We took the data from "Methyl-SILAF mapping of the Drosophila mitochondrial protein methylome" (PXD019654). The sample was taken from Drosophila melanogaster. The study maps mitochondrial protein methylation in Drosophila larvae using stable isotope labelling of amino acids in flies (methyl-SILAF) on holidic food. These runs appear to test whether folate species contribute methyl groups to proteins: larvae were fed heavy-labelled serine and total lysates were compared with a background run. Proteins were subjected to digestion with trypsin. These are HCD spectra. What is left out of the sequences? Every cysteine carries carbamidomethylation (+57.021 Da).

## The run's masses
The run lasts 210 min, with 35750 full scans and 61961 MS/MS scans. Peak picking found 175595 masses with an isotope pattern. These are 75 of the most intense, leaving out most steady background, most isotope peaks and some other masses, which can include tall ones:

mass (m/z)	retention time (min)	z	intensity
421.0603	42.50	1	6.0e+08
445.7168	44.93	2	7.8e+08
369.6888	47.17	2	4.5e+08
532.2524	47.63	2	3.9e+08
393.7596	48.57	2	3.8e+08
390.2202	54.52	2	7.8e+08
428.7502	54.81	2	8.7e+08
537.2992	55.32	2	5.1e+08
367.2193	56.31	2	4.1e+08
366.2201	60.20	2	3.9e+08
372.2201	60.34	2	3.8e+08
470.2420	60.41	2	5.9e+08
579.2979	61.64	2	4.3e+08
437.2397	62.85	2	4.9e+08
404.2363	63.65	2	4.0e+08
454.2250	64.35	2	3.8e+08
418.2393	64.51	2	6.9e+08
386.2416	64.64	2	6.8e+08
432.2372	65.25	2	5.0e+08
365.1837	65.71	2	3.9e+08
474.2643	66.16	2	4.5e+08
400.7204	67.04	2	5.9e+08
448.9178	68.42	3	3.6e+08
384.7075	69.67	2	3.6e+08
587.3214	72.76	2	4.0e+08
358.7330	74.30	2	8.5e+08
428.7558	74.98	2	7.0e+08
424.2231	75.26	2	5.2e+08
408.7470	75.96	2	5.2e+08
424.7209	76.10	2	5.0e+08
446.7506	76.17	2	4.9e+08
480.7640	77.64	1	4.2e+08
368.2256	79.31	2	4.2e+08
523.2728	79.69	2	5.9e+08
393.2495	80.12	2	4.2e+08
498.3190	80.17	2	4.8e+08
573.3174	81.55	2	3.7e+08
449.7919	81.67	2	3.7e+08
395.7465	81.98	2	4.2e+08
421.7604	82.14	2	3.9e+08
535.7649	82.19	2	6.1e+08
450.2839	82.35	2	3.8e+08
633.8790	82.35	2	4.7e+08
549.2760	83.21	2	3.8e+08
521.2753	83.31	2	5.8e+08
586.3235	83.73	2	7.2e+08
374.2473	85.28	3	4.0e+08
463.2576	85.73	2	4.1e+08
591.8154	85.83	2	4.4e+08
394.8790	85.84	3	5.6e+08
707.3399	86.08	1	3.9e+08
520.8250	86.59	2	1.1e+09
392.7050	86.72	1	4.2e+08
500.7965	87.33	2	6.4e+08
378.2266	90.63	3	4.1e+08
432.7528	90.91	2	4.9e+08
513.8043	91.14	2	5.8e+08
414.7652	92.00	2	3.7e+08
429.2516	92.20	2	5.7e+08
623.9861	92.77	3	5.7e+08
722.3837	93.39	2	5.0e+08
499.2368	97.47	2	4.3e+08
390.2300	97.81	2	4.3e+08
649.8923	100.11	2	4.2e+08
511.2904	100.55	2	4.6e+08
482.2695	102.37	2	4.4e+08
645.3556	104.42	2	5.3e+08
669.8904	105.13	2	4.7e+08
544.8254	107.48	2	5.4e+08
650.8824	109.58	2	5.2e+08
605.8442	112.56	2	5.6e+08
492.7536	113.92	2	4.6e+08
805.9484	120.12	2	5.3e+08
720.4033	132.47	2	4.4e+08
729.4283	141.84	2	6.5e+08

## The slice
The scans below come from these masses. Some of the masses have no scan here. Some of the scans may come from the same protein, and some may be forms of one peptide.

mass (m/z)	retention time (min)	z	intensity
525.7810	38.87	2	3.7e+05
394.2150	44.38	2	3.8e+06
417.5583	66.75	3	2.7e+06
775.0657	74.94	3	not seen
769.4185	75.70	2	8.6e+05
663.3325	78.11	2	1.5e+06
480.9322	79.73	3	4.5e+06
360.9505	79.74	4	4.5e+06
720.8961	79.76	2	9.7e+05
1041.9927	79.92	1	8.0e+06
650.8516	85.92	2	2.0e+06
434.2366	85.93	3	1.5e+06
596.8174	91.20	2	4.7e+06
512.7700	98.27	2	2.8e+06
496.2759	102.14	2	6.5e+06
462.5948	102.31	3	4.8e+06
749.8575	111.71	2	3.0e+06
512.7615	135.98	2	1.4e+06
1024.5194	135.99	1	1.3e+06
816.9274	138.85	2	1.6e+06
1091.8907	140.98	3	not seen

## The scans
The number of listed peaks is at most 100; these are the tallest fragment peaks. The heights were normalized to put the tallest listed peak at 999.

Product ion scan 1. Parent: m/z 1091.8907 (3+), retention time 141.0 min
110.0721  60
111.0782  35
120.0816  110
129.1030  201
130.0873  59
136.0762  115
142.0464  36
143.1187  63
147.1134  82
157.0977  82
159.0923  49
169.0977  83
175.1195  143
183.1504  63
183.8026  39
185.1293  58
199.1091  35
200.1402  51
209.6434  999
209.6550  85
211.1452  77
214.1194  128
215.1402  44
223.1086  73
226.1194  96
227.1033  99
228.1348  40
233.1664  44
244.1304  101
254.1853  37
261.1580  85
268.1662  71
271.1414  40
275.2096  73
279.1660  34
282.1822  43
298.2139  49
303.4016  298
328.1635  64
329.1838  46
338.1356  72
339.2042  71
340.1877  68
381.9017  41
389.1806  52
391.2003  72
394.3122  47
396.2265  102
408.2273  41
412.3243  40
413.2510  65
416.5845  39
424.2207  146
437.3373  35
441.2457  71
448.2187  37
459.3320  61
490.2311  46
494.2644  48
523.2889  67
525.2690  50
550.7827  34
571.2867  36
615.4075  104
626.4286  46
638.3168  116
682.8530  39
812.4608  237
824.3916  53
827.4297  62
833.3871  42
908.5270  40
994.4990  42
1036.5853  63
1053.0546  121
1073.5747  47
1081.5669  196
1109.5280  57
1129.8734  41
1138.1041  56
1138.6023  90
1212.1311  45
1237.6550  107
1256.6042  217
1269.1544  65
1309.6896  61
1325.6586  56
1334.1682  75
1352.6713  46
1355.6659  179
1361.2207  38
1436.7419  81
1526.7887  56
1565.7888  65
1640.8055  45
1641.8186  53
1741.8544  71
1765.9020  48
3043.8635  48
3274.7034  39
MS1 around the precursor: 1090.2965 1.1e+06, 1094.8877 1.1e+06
What each peak is:
147.1134 → y1 +K
275.2096 → y2 +K
459.3320 → y4 +AL
908.5270 → y8
1036.5853 → y10 +GA
1237.6550 → y12 +NS
1436.7419 → y14 +QA
1565.7888 → y15 +E
1765.9020 → y17 +TV
1053.0546 → y20²⁺ +PLE
1081.5669 → y21²⁺ +G
1138.1041 → y22²⁺ +L
1269.1544 → y24²⁺ +DF
157.0977 → b2 +GV
244.1304 → b3 +S
130.0873 → y1-NH3
226.1194 → b3-H2O
389.1806 → b4-H2O
129.1030 → a2
268.1662 → LGP internal
271.1414 → AQA internal
338.1356 → SYS internal
340.1877 → PLE internal
120.0816 → imm(F)
136.0762 → imm(Y)
1138.6023 → y22²⁺ 13C
Best candidate: GVSYSIEDFLGPLETVEQANSGASYAQALKK isolated at M+1
Probability: 99%
Other candidates: nothing close

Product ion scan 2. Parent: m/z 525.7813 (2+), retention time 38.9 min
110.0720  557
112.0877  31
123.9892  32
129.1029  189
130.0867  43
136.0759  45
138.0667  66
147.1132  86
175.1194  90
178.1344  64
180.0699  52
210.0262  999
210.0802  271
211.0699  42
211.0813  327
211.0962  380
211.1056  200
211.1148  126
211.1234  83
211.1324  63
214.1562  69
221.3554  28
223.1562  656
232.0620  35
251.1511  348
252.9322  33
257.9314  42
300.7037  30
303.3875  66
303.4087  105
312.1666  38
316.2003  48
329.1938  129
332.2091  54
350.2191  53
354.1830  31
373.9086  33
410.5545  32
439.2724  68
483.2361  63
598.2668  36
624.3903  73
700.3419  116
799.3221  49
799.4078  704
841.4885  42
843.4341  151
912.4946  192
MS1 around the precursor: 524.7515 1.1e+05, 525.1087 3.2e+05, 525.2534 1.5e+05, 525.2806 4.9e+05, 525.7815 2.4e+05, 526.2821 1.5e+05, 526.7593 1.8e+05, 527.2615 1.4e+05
What each peak is:
175.1194 → y1 +R
329.1938 → y3 +GP
700.3419 → y6 +QNE
799.4078 → y7 +V
912.4946 → y8 +I
251.1511 → b2 +HI
350.2191 → b3 +V
312.1666 → y3-NH3
332.2091 → b3-H2O
223.1562 → a2
110.0720 → imm(H)
112.0877 → imm(R-NH3)
Best candidate: HIVQNEGPR isolated at M+1
Probability: 99%
Other candidates: nothing close

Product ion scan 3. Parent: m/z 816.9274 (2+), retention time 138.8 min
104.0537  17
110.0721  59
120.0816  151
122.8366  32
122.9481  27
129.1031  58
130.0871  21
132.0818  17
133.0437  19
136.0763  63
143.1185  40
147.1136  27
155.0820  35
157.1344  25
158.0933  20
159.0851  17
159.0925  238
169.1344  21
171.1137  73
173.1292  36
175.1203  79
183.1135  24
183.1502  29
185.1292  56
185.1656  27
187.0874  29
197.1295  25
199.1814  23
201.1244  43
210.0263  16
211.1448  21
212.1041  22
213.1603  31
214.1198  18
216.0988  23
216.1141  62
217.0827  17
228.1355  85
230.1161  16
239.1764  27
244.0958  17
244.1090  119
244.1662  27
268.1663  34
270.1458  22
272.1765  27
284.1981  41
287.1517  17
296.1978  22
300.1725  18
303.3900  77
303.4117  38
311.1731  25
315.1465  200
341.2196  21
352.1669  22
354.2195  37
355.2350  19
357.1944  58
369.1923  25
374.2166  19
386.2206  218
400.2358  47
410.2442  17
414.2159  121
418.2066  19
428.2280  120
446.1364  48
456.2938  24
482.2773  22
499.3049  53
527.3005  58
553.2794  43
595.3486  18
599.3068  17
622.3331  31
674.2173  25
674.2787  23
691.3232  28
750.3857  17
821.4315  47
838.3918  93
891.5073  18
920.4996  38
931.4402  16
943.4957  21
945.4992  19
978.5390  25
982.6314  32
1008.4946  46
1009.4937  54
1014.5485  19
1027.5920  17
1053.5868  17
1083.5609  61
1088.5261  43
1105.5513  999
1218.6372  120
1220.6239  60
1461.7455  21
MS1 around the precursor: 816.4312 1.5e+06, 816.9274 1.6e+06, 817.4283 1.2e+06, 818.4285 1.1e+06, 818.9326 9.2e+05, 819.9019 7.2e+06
What each peak is:
175.1203 → y1 +R
418.2066 → y3 +NE
691.3232 → y5 +CL
838.3918 → y6 +F
1008.4946 → y8 +GL
1105.5513 → y9 +P
553.2794 → y9²⁺
1218.6372 → y10 +L
1461.7455 → y12 +GW
171.1137 → b2 +VA
228.1355 → b3 +G
414.2159 → b4 +W
527.3005 → b5 +L
158.0933 → y1-NH3
1088.5261 → y9-NH3
143.1185 → a2
386.2206 → a4
499.3049 → a5
155.0820 → PG internal
183.1502 → LP-CO internal
211.1448 → LP internal
216.0988 → NE-CO internal
216.1141 → GW-CO internal
244.0958 → NE internal
244.1090 → GW internal
268.1663 → LPG internal
272.1765 → WL-CO internal
300.1725 → WL internal
315.1465 → AGW internal
357.1944 → GWL internal
428.2280 → AGWL internal
120.0816 → imm(F)
133.0437 → imm(C(cam))
159.0925 → imm(W)
1009.4937 → y8 13C
Best candidate: VAGWLPGLFCLNER isolated at M+1
Probability: 99%
Other candidates: nothing close

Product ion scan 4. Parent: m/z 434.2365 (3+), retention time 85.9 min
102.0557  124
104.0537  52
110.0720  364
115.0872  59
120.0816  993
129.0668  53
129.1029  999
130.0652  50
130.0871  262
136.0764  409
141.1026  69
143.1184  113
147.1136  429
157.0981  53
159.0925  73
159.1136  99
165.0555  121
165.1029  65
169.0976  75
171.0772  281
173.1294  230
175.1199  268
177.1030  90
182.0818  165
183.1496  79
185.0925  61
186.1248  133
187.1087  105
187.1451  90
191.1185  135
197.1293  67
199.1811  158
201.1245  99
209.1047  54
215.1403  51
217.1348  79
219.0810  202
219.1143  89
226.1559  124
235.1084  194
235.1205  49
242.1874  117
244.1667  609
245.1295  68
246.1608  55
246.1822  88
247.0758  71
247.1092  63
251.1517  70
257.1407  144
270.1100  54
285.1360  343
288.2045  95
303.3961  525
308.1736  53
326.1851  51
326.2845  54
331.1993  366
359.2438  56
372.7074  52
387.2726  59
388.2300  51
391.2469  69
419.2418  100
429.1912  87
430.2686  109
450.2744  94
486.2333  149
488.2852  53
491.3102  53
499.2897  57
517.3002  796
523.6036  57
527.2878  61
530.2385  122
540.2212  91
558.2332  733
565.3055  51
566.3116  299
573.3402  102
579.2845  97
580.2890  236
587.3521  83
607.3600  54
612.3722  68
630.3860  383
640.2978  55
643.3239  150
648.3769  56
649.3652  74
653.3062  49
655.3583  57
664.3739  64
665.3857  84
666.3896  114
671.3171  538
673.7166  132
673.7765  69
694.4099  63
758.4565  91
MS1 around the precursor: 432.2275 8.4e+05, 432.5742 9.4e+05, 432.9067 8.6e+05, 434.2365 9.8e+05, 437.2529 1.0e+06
What each peak is:
147.1136 → y1 +K
244.1667 → y2 +P
331.1993 → y3 +S
430.2686 → y4 +V
517.3002 → y5 +S
630.3860 → y6 +L
285.1360 → b2 +HF
429.1912 → b4 +SG
558.2332 → b5 +E
671.3171 → b6 +L
129.1029 → y1-H2O
130.0871 → y1-NH3
226.1559 → y2-H2O
157.0981 → y3-H2O²⁺
499.2897 → y5-H2O
612.3722 → y6-H2O
540.2212 → b5-H2O
653.3062 → b6-H2O
257.1407 → a2
530.2385 → a5
643.3239 → a6
159.1136 → SV-CO internal
169.0976 → SV-H2O internal
173.1294 → LS-CO internal
185.0925 → SP internal
187.1087 → SV internal
201.1245 → LS internal
235.1084 → FS internal
102.0557 → imm(E)
110.0720 → imm(H)
120.0816 → imm(F)
Best candidate: HFSGELLSVSPK
Probability: 99%
Other candidates: nothing close

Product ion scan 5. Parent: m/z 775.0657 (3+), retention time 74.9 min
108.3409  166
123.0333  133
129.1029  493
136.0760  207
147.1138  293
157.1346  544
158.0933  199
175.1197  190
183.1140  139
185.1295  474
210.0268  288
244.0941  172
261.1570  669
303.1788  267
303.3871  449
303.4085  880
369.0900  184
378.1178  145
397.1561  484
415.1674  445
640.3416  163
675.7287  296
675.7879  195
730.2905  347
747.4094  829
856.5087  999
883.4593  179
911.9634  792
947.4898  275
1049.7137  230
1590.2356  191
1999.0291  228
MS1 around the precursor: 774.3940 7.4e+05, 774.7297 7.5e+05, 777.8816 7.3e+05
What each peak is:
175.1197 → y1 +R
303.1788 → y2 +Q
883.4593 → y17²⁺
911.9634 → y18²⁺ +G
947.4898 → y19²⁺ +A
185.1295 → b2 +LA
158.0933 → y1-NH3
157.1346 → a2
Best candidate: LAENAGGGPANGGQSELLRPEQR isolated at M+2
Probability: 90%
Other candidates: nothing close

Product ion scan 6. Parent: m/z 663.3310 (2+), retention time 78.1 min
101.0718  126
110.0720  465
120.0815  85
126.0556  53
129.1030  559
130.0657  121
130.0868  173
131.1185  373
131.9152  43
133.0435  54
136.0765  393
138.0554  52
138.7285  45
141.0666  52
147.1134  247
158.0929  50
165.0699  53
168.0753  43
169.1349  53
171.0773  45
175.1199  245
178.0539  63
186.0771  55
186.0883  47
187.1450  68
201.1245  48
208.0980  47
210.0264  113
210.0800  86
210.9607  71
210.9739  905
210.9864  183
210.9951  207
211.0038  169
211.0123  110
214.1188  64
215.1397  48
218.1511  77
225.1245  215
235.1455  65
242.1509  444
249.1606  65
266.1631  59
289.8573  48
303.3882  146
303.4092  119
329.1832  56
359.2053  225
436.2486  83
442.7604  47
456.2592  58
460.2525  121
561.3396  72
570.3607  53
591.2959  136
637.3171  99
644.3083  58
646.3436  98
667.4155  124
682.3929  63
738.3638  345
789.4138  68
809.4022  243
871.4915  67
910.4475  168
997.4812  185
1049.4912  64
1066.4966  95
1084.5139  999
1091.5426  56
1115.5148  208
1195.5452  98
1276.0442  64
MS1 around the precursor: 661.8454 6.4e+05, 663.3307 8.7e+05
What each peak is:
175.1199 → y1 +R
359.2053 → y3 +PS
460.2525 → y4 +T
591.2959 → y5 +M
738.3638 → y6 +F
809.4022 → y7 +A
910.4475 → y8 +T
997.4812 → y9 +S
1084.5139 → y10 +S
242.1509 → b2 +LQ
329.1832 → b3 +S
158.0929 → y1-NH3
1066.4966 → y10-H2O
1195.5452 → y11-NH3
225.1245 → b2-NH3
101.0718 → imm(Q)
120.0815 → imm(F)
Best candidate: LQSSTAFMTPSR
Probability: 99%
Other candidates: nothing close

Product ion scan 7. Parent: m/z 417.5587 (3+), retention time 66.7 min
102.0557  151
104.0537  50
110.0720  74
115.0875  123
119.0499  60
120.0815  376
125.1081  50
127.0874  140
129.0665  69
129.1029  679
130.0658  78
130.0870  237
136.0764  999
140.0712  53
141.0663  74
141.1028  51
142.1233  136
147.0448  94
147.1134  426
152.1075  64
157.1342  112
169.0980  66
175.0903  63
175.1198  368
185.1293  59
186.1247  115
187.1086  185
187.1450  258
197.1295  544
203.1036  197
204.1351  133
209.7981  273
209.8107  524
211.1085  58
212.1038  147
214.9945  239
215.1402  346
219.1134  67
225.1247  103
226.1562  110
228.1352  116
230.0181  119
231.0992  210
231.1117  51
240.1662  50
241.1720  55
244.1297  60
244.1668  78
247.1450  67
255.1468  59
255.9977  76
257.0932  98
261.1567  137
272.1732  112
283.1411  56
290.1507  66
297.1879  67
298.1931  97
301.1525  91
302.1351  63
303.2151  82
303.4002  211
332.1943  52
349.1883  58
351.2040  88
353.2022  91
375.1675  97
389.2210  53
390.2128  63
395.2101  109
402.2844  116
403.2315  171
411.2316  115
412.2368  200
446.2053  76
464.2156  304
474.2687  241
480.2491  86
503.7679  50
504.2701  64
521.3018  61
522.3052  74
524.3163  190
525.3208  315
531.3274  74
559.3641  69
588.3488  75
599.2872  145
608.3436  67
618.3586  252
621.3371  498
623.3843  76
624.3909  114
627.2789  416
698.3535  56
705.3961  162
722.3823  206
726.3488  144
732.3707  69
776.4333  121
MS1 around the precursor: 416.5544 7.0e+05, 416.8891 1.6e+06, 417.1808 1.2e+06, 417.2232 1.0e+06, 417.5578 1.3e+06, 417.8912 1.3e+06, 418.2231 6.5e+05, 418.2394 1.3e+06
What each peak is:
147.1134 → y1 +K
204.1351 → y2 +G
351.2040 → y3 +F
480.2491 → y4 +E
608.3436 → y5 +K
705.3961 → y6 +P
353.2022 → y6²⁺
776.4333 → y7 +A
503.7679 → y9²⁺ +TE
129.1029 → y1-H2O
130.0870 → y1-NH3
186.1247 → y2-H2O
187.1086 → y2-NH3
225.1247 → b2-H2O
102.0557 → a1
215.1402 → a2
120.0815 → imm(F)
504.2701 → y9²⁺ 13C
Best candidate: ELTEAPKEFGK isolated at M+2
Probability: 99%
Other candidates: nothing close

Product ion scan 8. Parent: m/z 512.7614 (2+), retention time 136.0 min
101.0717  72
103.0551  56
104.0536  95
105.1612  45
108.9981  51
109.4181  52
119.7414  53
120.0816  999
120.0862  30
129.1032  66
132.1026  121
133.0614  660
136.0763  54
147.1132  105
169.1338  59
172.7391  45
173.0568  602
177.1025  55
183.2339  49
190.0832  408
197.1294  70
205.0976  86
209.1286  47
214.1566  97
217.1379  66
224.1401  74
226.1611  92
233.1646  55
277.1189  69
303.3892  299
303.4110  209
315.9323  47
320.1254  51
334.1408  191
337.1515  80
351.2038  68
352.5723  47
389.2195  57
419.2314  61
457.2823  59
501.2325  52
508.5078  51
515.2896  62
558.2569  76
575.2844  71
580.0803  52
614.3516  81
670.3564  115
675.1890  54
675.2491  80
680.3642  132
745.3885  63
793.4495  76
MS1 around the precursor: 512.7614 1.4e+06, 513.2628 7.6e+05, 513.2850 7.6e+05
What each peak is:
133.0614 → y1 +N
190.0832 → y2 +G
337.1515 → y3 +F
389.2195 → b3 +QLF
575.2844 → b5 +EG
173.0568 → y2-NH3
320.1254 → y3-NH3
224.1401 → b2-H2O
501.2325 → b4-NH3
558.2569 → b5-NH3
670.3564 → b6-H2O
101.0717 → a1
214.1566 → a2
177.1025 → FG-CO internal
205.0976 → FG internal
277.1189 → FE internal
334.1408 → FEG internal
120.0816 → imm(F)
Best candidate: QLFEGLFGN
Probability: 98%
Other candidates: nothing close

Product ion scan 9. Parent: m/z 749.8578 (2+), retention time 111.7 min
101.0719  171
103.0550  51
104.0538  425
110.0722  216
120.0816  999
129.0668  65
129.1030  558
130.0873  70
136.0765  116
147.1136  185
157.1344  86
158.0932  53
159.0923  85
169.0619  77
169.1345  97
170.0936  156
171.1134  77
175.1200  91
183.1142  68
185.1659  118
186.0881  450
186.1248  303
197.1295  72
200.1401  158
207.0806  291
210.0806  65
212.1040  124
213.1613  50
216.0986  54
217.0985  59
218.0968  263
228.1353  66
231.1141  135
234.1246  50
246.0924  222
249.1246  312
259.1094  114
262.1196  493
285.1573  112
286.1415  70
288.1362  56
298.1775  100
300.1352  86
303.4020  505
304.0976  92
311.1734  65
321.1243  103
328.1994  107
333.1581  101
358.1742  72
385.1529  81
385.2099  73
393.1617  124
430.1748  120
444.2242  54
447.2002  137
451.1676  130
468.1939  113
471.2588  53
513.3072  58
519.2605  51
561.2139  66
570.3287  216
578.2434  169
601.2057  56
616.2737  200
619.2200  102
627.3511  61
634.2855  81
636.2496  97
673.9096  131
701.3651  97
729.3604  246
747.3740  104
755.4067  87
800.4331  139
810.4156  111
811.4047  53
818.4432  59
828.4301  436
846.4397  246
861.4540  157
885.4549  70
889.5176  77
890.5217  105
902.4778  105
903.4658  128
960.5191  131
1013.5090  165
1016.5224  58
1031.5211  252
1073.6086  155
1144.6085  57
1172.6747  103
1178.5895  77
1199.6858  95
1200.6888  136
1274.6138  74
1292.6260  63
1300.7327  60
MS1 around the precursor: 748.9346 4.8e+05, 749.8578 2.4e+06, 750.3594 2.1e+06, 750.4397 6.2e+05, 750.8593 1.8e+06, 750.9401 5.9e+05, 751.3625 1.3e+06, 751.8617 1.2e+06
What each peak is:
207.0806 → y2 +MG
321.1243 → y3 +N
468.1939 → y4 +F
519.2605 → b5
634.2855 → b6 +D
747.3740 → b7 +L
846.4397 → b8 +V
903.4658 → b9 +G
1031.5211 → b10 +Q
1178.5895 → b11 +F
1292.6260 → b12 +N
304.0976 → y3-NH3
451.1676 → y4-NH3
636.2496 → y6-NH3
259.1094 → b2-H2O
444.2242 → b4-H2O
616.2737 → b6-H2O
729.3604 → b7-H2O
828.4301 → b8-H2O
885.4549 → b9-H2O
1013.5090 → b10-H2O
1274.6138 → b12-H2O
249.1246 → a2
818.4432 → a8
285.1573 → VGQ internal
286.1415 → GDL internal
333.1581 → GQF internal
358.1742 → GKGD internal
385.2099 → GDLV internal
393.1617 → FNM internal
447.2002 → GQFN internal
101.0719 → imm(Q)
104.0538 → imm(M)
120.0816 → imm(F)
Best candidate: EFGKGDLVGQFNMG
Probability: 99%
Other candidates: nothing close

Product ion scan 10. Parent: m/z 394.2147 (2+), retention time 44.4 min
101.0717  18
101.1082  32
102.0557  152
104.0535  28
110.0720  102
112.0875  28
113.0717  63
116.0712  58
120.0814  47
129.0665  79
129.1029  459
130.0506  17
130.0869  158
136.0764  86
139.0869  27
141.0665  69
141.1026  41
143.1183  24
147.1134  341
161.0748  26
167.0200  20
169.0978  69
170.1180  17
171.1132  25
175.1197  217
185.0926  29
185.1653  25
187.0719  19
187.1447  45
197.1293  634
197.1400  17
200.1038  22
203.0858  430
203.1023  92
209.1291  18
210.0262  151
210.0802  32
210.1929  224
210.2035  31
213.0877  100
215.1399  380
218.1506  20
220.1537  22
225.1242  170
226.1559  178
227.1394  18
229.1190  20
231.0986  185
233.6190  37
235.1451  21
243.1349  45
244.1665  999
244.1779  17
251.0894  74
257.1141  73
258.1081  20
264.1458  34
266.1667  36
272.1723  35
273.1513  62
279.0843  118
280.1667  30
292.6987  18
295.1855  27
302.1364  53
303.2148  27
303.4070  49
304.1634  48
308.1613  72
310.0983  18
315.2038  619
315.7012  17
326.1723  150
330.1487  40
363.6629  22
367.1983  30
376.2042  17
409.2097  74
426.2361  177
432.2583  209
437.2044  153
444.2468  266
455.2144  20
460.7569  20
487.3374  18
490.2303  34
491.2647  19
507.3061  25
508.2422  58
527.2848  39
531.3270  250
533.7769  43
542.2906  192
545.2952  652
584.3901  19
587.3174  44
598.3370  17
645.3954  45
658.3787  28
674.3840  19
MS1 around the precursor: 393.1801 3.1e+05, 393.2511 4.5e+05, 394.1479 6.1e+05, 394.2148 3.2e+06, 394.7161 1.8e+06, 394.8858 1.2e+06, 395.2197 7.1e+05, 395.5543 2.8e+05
What each peak is:
147.1134 → y1 +K
244.1665 → y2 +P
315.2038 → y3 +A
444.2468 → y4 +E
545.2952 → y5 +T
273.1513 → y5²⁺
658.3787 → y6 +L
243.1349 → b2 +EL
129.1029 → y1-H2O
130.0869 → y1-NH3
226.1559 → y2-H2O
227.1394 → y2-NH3
426.2361 → y4-H2O
527.2848 → y5-H2O
264.1458 → y5-H2O²⁺
225.1242 → b2-H2O
326.1723 → b3-H2O
455.2144 → b4-H2O
102.0557 → a1
215.1399 → a2
141.1026 → AP-CO internal
169.0978 → AP internal
203.1023 → TE-CO internal
213.0877 → TE-H2O internal
231.0986 → TE internal
302.1364 → TEA internal
101.1082 → imm(K)
Best candidate: ELTEAPK
Probability: 99%
Other candidates: nothing close

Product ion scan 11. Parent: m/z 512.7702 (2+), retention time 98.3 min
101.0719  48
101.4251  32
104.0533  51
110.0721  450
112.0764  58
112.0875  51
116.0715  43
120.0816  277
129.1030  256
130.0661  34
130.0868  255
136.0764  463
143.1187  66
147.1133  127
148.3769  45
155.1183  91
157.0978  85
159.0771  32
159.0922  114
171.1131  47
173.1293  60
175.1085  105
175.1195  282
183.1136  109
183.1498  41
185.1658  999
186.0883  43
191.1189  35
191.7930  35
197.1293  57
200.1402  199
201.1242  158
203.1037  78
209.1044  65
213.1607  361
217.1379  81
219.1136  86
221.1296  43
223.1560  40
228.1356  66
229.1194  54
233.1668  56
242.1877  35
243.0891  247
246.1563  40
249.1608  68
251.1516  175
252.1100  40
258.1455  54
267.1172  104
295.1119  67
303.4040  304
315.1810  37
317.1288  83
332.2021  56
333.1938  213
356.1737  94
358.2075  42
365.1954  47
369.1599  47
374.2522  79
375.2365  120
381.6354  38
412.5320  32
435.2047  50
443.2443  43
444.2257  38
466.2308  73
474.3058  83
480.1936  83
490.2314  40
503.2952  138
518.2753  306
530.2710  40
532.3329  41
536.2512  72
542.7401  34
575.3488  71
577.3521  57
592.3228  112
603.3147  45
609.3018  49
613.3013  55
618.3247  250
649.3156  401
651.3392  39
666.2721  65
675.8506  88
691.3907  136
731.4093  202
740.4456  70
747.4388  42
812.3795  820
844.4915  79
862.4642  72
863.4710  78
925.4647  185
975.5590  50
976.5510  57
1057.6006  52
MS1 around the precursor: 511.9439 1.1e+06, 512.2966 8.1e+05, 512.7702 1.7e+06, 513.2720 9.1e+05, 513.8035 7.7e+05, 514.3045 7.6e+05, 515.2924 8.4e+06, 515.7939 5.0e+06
What each peak is:
147.1133 → y1 +K
333.1938 → y2 +W
518.2753 → y4 +GQ
649.3156 → y5 +M
812.3795 → y6 +Y
925.4647 → y7 +L
213.1607 → b2 +VL
129.1030 → y1-H2O
130.0868 → y1-NH3
315.1810 → y2-H2O
443.2443 → y3-H2O
444.2257 → y3-NH3
185.1658 → a2
317.1288 → MGQ internal
480.1936 → YMGQ internal
101.0719 → imm(Q)
104.0533 → imm(M)
136.0764 → imm(Y)
159.0922 → imm(W)
Best candidate: VLYMGQWK
Probability: 99%
Other candidates: nothing close
Likely also present: NLLHNVLLDEARK/3 at m/z 512.30, with b2 228.1356, y3 374.2522, y4 503.2952, b5 592.3228, y5 618.3247, b6 691.3907, y6 731.4093, y7 844.4915, y9 1057.6006

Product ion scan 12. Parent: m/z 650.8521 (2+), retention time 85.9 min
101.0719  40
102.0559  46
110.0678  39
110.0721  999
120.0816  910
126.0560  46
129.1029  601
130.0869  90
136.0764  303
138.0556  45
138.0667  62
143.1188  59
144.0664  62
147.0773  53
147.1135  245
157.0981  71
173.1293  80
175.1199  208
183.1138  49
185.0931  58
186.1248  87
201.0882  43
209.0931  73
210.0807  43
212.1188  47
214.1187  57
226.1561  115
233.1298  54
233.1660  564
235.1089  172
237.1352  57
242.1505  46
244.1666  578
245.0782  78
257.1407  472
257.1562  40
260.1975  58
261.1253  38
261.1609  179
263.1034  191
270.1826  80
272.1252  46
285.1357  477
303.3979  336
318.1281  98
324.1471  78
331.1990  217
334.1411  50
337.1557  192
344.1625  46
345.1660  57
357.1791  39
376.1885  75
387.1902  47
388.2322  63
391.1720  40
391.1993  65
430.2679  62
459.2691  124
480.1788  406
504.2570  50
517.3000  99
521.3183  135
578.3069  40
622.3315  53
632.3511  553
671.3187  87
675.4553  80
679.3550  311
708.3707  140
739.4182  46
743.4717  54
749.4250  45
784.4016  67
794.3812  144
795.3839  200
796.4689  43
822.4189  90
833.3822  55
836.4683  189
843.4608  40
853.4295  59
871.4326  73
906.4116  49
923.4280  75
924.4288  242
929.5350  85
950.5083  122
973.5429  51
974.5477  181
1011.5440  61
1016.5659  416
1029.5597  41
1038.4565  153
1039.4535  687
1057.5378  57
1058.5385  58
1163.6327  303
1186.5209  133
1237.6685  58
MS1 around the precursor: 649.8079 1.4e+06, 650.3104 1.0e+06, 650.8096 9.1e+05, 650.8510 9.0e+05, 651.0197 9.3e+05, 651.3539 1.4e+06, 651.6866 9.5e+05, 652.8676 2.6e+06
Same neutral mass as scan 4, at another charge and at about the same time. Shared peaks include that scan's b2, b6, y1, y2, y3, y4 and y5.
What each peak is:
147.1135 → y1 +K
244.1666 → y2 +P
331.1990 → y3 +S
430.2679 → y4 +V
517.3000 → y5 +S
743.4717 → y7 +LL
929.5350 → y9 +GE
1016.5659 → y10 +S
1163.6327 → y11 +F
285.1357 → b2 +HF
671.3187 → b6
784.4016 → b7 +L
871.4326 → b8 +S
1057.5378 → b10 +VS
129.1029 → y1-H2O
130.0869 → y1-NH3
226.1561 → y2-H2O
853.4295 → b8-H2O
257.1407 → a2
387.1902 → SGEL internal
102.0559 → imm(E)
110.0721 → imm(H)
120.0816 → imm(F)
1058.5385 → b10 13C
Best candidate: HFSGELLSVSPK
Probability: 99%
Other candidates: nothing close

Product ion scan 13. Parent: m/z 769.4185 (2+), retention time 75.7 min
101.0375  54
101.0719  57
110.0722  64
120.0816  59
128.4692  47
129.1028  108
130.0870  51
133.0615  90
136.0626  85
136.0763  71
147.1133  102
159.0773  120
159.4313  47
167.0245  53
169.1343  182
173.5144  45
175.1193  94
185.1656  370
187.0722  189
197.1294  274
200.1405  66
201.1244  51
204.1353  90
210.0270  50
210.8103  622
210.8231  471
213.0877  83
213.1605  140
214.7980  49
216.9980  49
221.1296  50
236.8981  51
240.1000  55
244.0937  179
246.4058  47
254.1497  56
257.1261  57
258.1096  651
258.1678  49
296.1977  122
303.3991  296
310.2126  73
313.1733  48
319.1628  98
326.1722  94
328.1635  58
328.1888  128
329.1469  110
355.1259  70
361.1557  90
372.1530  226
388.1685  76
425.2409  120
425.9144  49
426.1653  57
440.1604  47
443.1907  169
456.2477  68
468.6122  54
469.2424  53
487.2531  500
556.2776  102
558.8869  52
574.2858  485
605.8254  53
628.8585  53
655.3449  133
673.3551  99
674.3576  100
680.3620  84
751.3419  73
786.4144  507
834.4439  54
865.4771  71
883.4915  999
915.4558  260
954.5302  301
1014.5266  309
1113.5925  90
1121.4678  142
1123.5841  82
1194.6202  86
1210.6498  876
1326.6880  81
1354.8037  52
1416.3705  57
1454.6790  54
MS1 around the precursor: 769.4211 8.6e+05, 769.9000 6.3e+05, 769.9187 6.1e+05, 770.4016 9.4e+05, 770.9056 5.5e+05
What each peak is:
147.1133 → y1 +K
204.1353 → y2 +G
319.1628 → y3 +D
487.2531 → y5 +PA
574.2858 → y6 +S
673.3551 → y7 +V
883.4915 → y9 +PL
954.5302 → y10 +A
1210.6498 → y12 +QQ
605.8254 → y12²⁺
213.1605 → b2 +VI
328.1888 → b3 +D
456.2477 → b4 +Q
655.3449 → b6 +QA
865.4771 → b8 +PL
129.1028 → y1-H2O
130.0870 → y1-NH3
469.2424 → y5-H2O
556.2776 → y6-H2O
185.1656 → a2
244.0937 → ADG internal
310.2126 → PLV internal
328.1635 → QQA internal
372.1530 → DQQ internal
443.1907 → DQQA internal
101.0719 → imm(Q)
Best candidate: VIDQQAPLVSPADGK
Probability: 99%
Other candidates: nothing close

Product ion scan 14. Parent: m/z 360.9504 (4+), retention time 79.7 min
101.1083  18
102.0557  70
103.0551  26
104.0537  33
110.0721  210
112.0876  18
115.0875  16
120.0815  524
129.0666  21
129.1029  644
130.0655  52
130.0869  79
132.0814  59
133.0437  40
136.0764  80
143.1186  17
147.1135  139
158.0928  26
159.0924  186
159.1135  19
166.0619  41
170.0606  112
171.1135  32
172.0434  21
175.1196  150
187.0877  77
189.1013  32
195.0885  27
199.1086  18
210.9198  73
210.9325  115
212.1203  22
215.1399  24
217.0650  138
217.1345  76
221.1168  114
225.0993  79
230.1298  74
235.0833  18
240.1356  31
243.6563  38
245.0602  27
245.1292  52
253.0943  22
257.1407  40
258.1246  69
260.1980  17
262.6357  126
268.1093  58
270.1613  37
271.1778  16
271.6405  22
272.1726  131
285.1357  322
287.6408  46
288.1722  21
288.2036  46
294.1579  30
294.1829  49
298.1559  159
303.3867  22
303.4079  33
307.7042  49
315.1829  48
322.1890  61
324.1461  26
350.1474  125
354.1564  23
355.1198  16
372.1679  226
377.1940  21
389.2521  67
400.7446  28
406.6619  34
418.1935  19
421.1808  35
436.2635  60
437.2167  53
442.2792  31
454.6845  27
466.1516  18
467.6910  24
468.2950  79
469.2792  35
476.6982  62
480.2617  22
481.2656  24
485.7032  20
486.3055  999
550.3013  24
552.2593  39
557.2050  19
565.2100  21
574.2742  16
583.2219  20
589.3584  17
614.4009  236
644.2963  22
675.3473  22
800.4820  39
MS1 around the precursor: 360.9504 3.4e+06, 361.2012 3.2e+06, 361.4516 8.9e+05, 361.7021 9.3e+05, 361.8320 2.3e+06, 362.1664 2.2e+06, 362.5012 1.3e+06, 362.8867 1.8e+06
What each peak is:
175.1196 → y1 +R
288.2036 → y2 +I
389.2521 → y3 +T
486.3055 → y4 +P
243.6563 → y4²⁺
614.4009 → y5 +K
307.7042 → y5²⁺
800.4820 → y6 +W
400.7446 → y6²⁺
436.2635 → y7²⁺ +A
285.1357 → b2 +FH
372.1679 → b3 +S
158.0928 → y1-NH3
271.1778 → y2-NH3
468.2950 → y4-H2O
469.2792 → y4-NH3
354.1564 → b3-H2O
552.2593 → b5-H2O
257.1407 → a2
171.1135 → PT-CO internal
199.1086 → PT internal
215.1399 → TI internal
225.0993 → HS internal
230.1298 → AW-CO internal
258.1246 → AW internal
315.1829 → WK internal
101.1083 → imm(K)
110.0721 → imm(H)
112.0876 → imm(R-NH3)
120.0815 → imm(F)
159.0924 → imm(W)
Best candidate: FHSPTAWKPTIR
Probability: 99%
Other candidates: nothing close

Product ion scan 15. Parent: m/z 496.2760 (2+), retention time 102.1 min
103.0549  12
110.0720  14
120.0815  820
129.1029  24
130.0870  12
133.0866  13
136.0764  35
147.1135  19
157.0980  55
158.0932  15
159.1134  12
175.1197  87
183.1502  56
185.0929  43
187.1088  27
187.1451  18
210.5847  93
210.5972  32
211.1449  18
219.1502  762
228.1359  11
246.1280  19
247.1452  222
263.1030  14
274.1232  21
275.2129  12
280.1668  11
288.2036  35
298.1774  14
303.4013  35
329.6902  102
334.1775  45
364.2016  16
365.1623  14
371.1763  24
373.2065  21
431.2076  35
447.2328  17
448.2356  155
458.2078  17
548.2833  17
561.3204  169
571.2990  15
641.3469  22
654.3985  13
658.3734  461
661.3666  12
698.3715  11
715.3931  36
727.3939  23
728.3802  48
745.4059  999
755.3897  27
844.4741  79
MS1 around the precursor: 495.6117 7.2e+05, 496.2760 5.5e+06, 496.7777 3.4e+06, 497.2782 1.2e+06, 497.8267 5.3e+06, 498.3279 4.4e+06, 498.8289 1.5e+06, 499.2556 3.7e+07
What each peak is:
175.1197 → y1 +R
288.2036 → y2 +L
448.2356 → y3 +C
561.3204 → y4 +I
658.3734 → y5 +P
329.6902 → y5²⁺
745.4059 → y6 +S
373.2065 → y6²⁺
844.4741 → y7 +V
247.1452 → b2 +FV
334.1775 → b3 +S
158.0932 → y1-NH3
431.2076 → y3-NH3
641.3469 → y5-NH3
727.3939 → y6-H2O
728.3802 → y6-NH3
364.2016 → y6-H2O²⁺
219.1502 → a2
157.0980 → SP-CO internal
159.1134 → VS-CO internal
183.1502 → PI-CO internal
185.0929 → SP internal
187.1088 → VS internal
211.1449 → PI internal
246.1280 → IC-CO internal
274.1232 → IC internal
280.1668 → SPI-H2O internal
298.1774 → SPI internal
371.1763 → PIC internal
458.2078 → SPIC internal
120.0815 → imm(F)
Best candidate: FVSPICLR
Probability: 99%
Other candidates: nothing close

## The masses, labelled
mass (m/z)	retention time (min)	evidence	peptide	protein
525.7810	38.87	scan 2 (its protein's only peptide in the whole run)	HIVQNEGPR isolated at M+1	Rim2 (rests on one peptide)
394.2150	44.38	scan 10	ELTEAPK	Pisd
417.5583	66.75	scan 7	ELTEAPKEFGK isolated at M+2	Pisd
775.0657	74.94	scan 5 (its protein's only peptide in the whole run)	LAENAGGGPANGGQSELLRPEQR isolated at M+2	Rim2 (rests on one peptide)
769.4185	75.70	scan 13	VIDQQAPLVSPADGK	Pisd
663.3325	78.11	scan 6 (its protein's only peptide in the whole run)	LQSSTAFMTPSR	Rim2 (rests on one peptide)
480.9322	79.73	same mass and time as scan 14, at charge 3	FHSPTAWKPTIR	Pisd
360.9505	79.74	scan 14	FHSPTAWKPTIR	Pisd
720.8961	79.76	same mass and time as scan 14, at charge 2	FHSPTAWKPTIR	Pisd
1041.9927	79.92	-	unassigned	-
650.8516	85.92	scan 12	HFSGELLSVSPK	Pisd
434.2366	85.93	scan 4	HFSGELLSVSPK	Pisd
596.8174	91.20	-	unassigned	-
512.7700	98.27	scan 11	VLYMGQWK	Pisd
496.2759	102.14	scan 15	FVSPICLR	Tmem186
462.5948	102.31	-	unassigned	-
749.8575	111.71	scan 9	EFGKGDLVGQFNMG	Pisd
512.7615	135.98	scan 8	QLFEGLFGN	Tmem186
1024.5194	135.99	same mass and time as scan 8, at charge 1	QLFEGLFGN	Tmem186
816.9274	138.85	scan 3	VAGWLPGLFCLNER isolated at M+1	Pisd
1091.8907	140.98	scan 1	GVSYSIEDFLGPLETVEQANSGASYAQALKK isolated at M+1	Pisd

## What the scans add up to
- Scans 1, 3, 4, 7, 9, 10, 11, 12, 13 and 14: 9 peptides of Phosphatidylserine decarboxylase proenzyme, mitochondrial (Pisd, Q9VCE0). These scans cover residues 208-222, 239-269, 292-303, 305-338 and 391-411 of its 447 residues.
- Scans 2, 5 and 6: 3 peptides of Mitochondrial carrier protein Rim2 (Rim2, Q9VQ37). These scans cover residues 36-70 and 117-125 of its 365 residues.
- Scans 8 and 15: 2 peptides of Transmembrane protein 186 (Tmem186, Q059A4). These scans cover residues 169-176 and 196-204 of its 204 residues.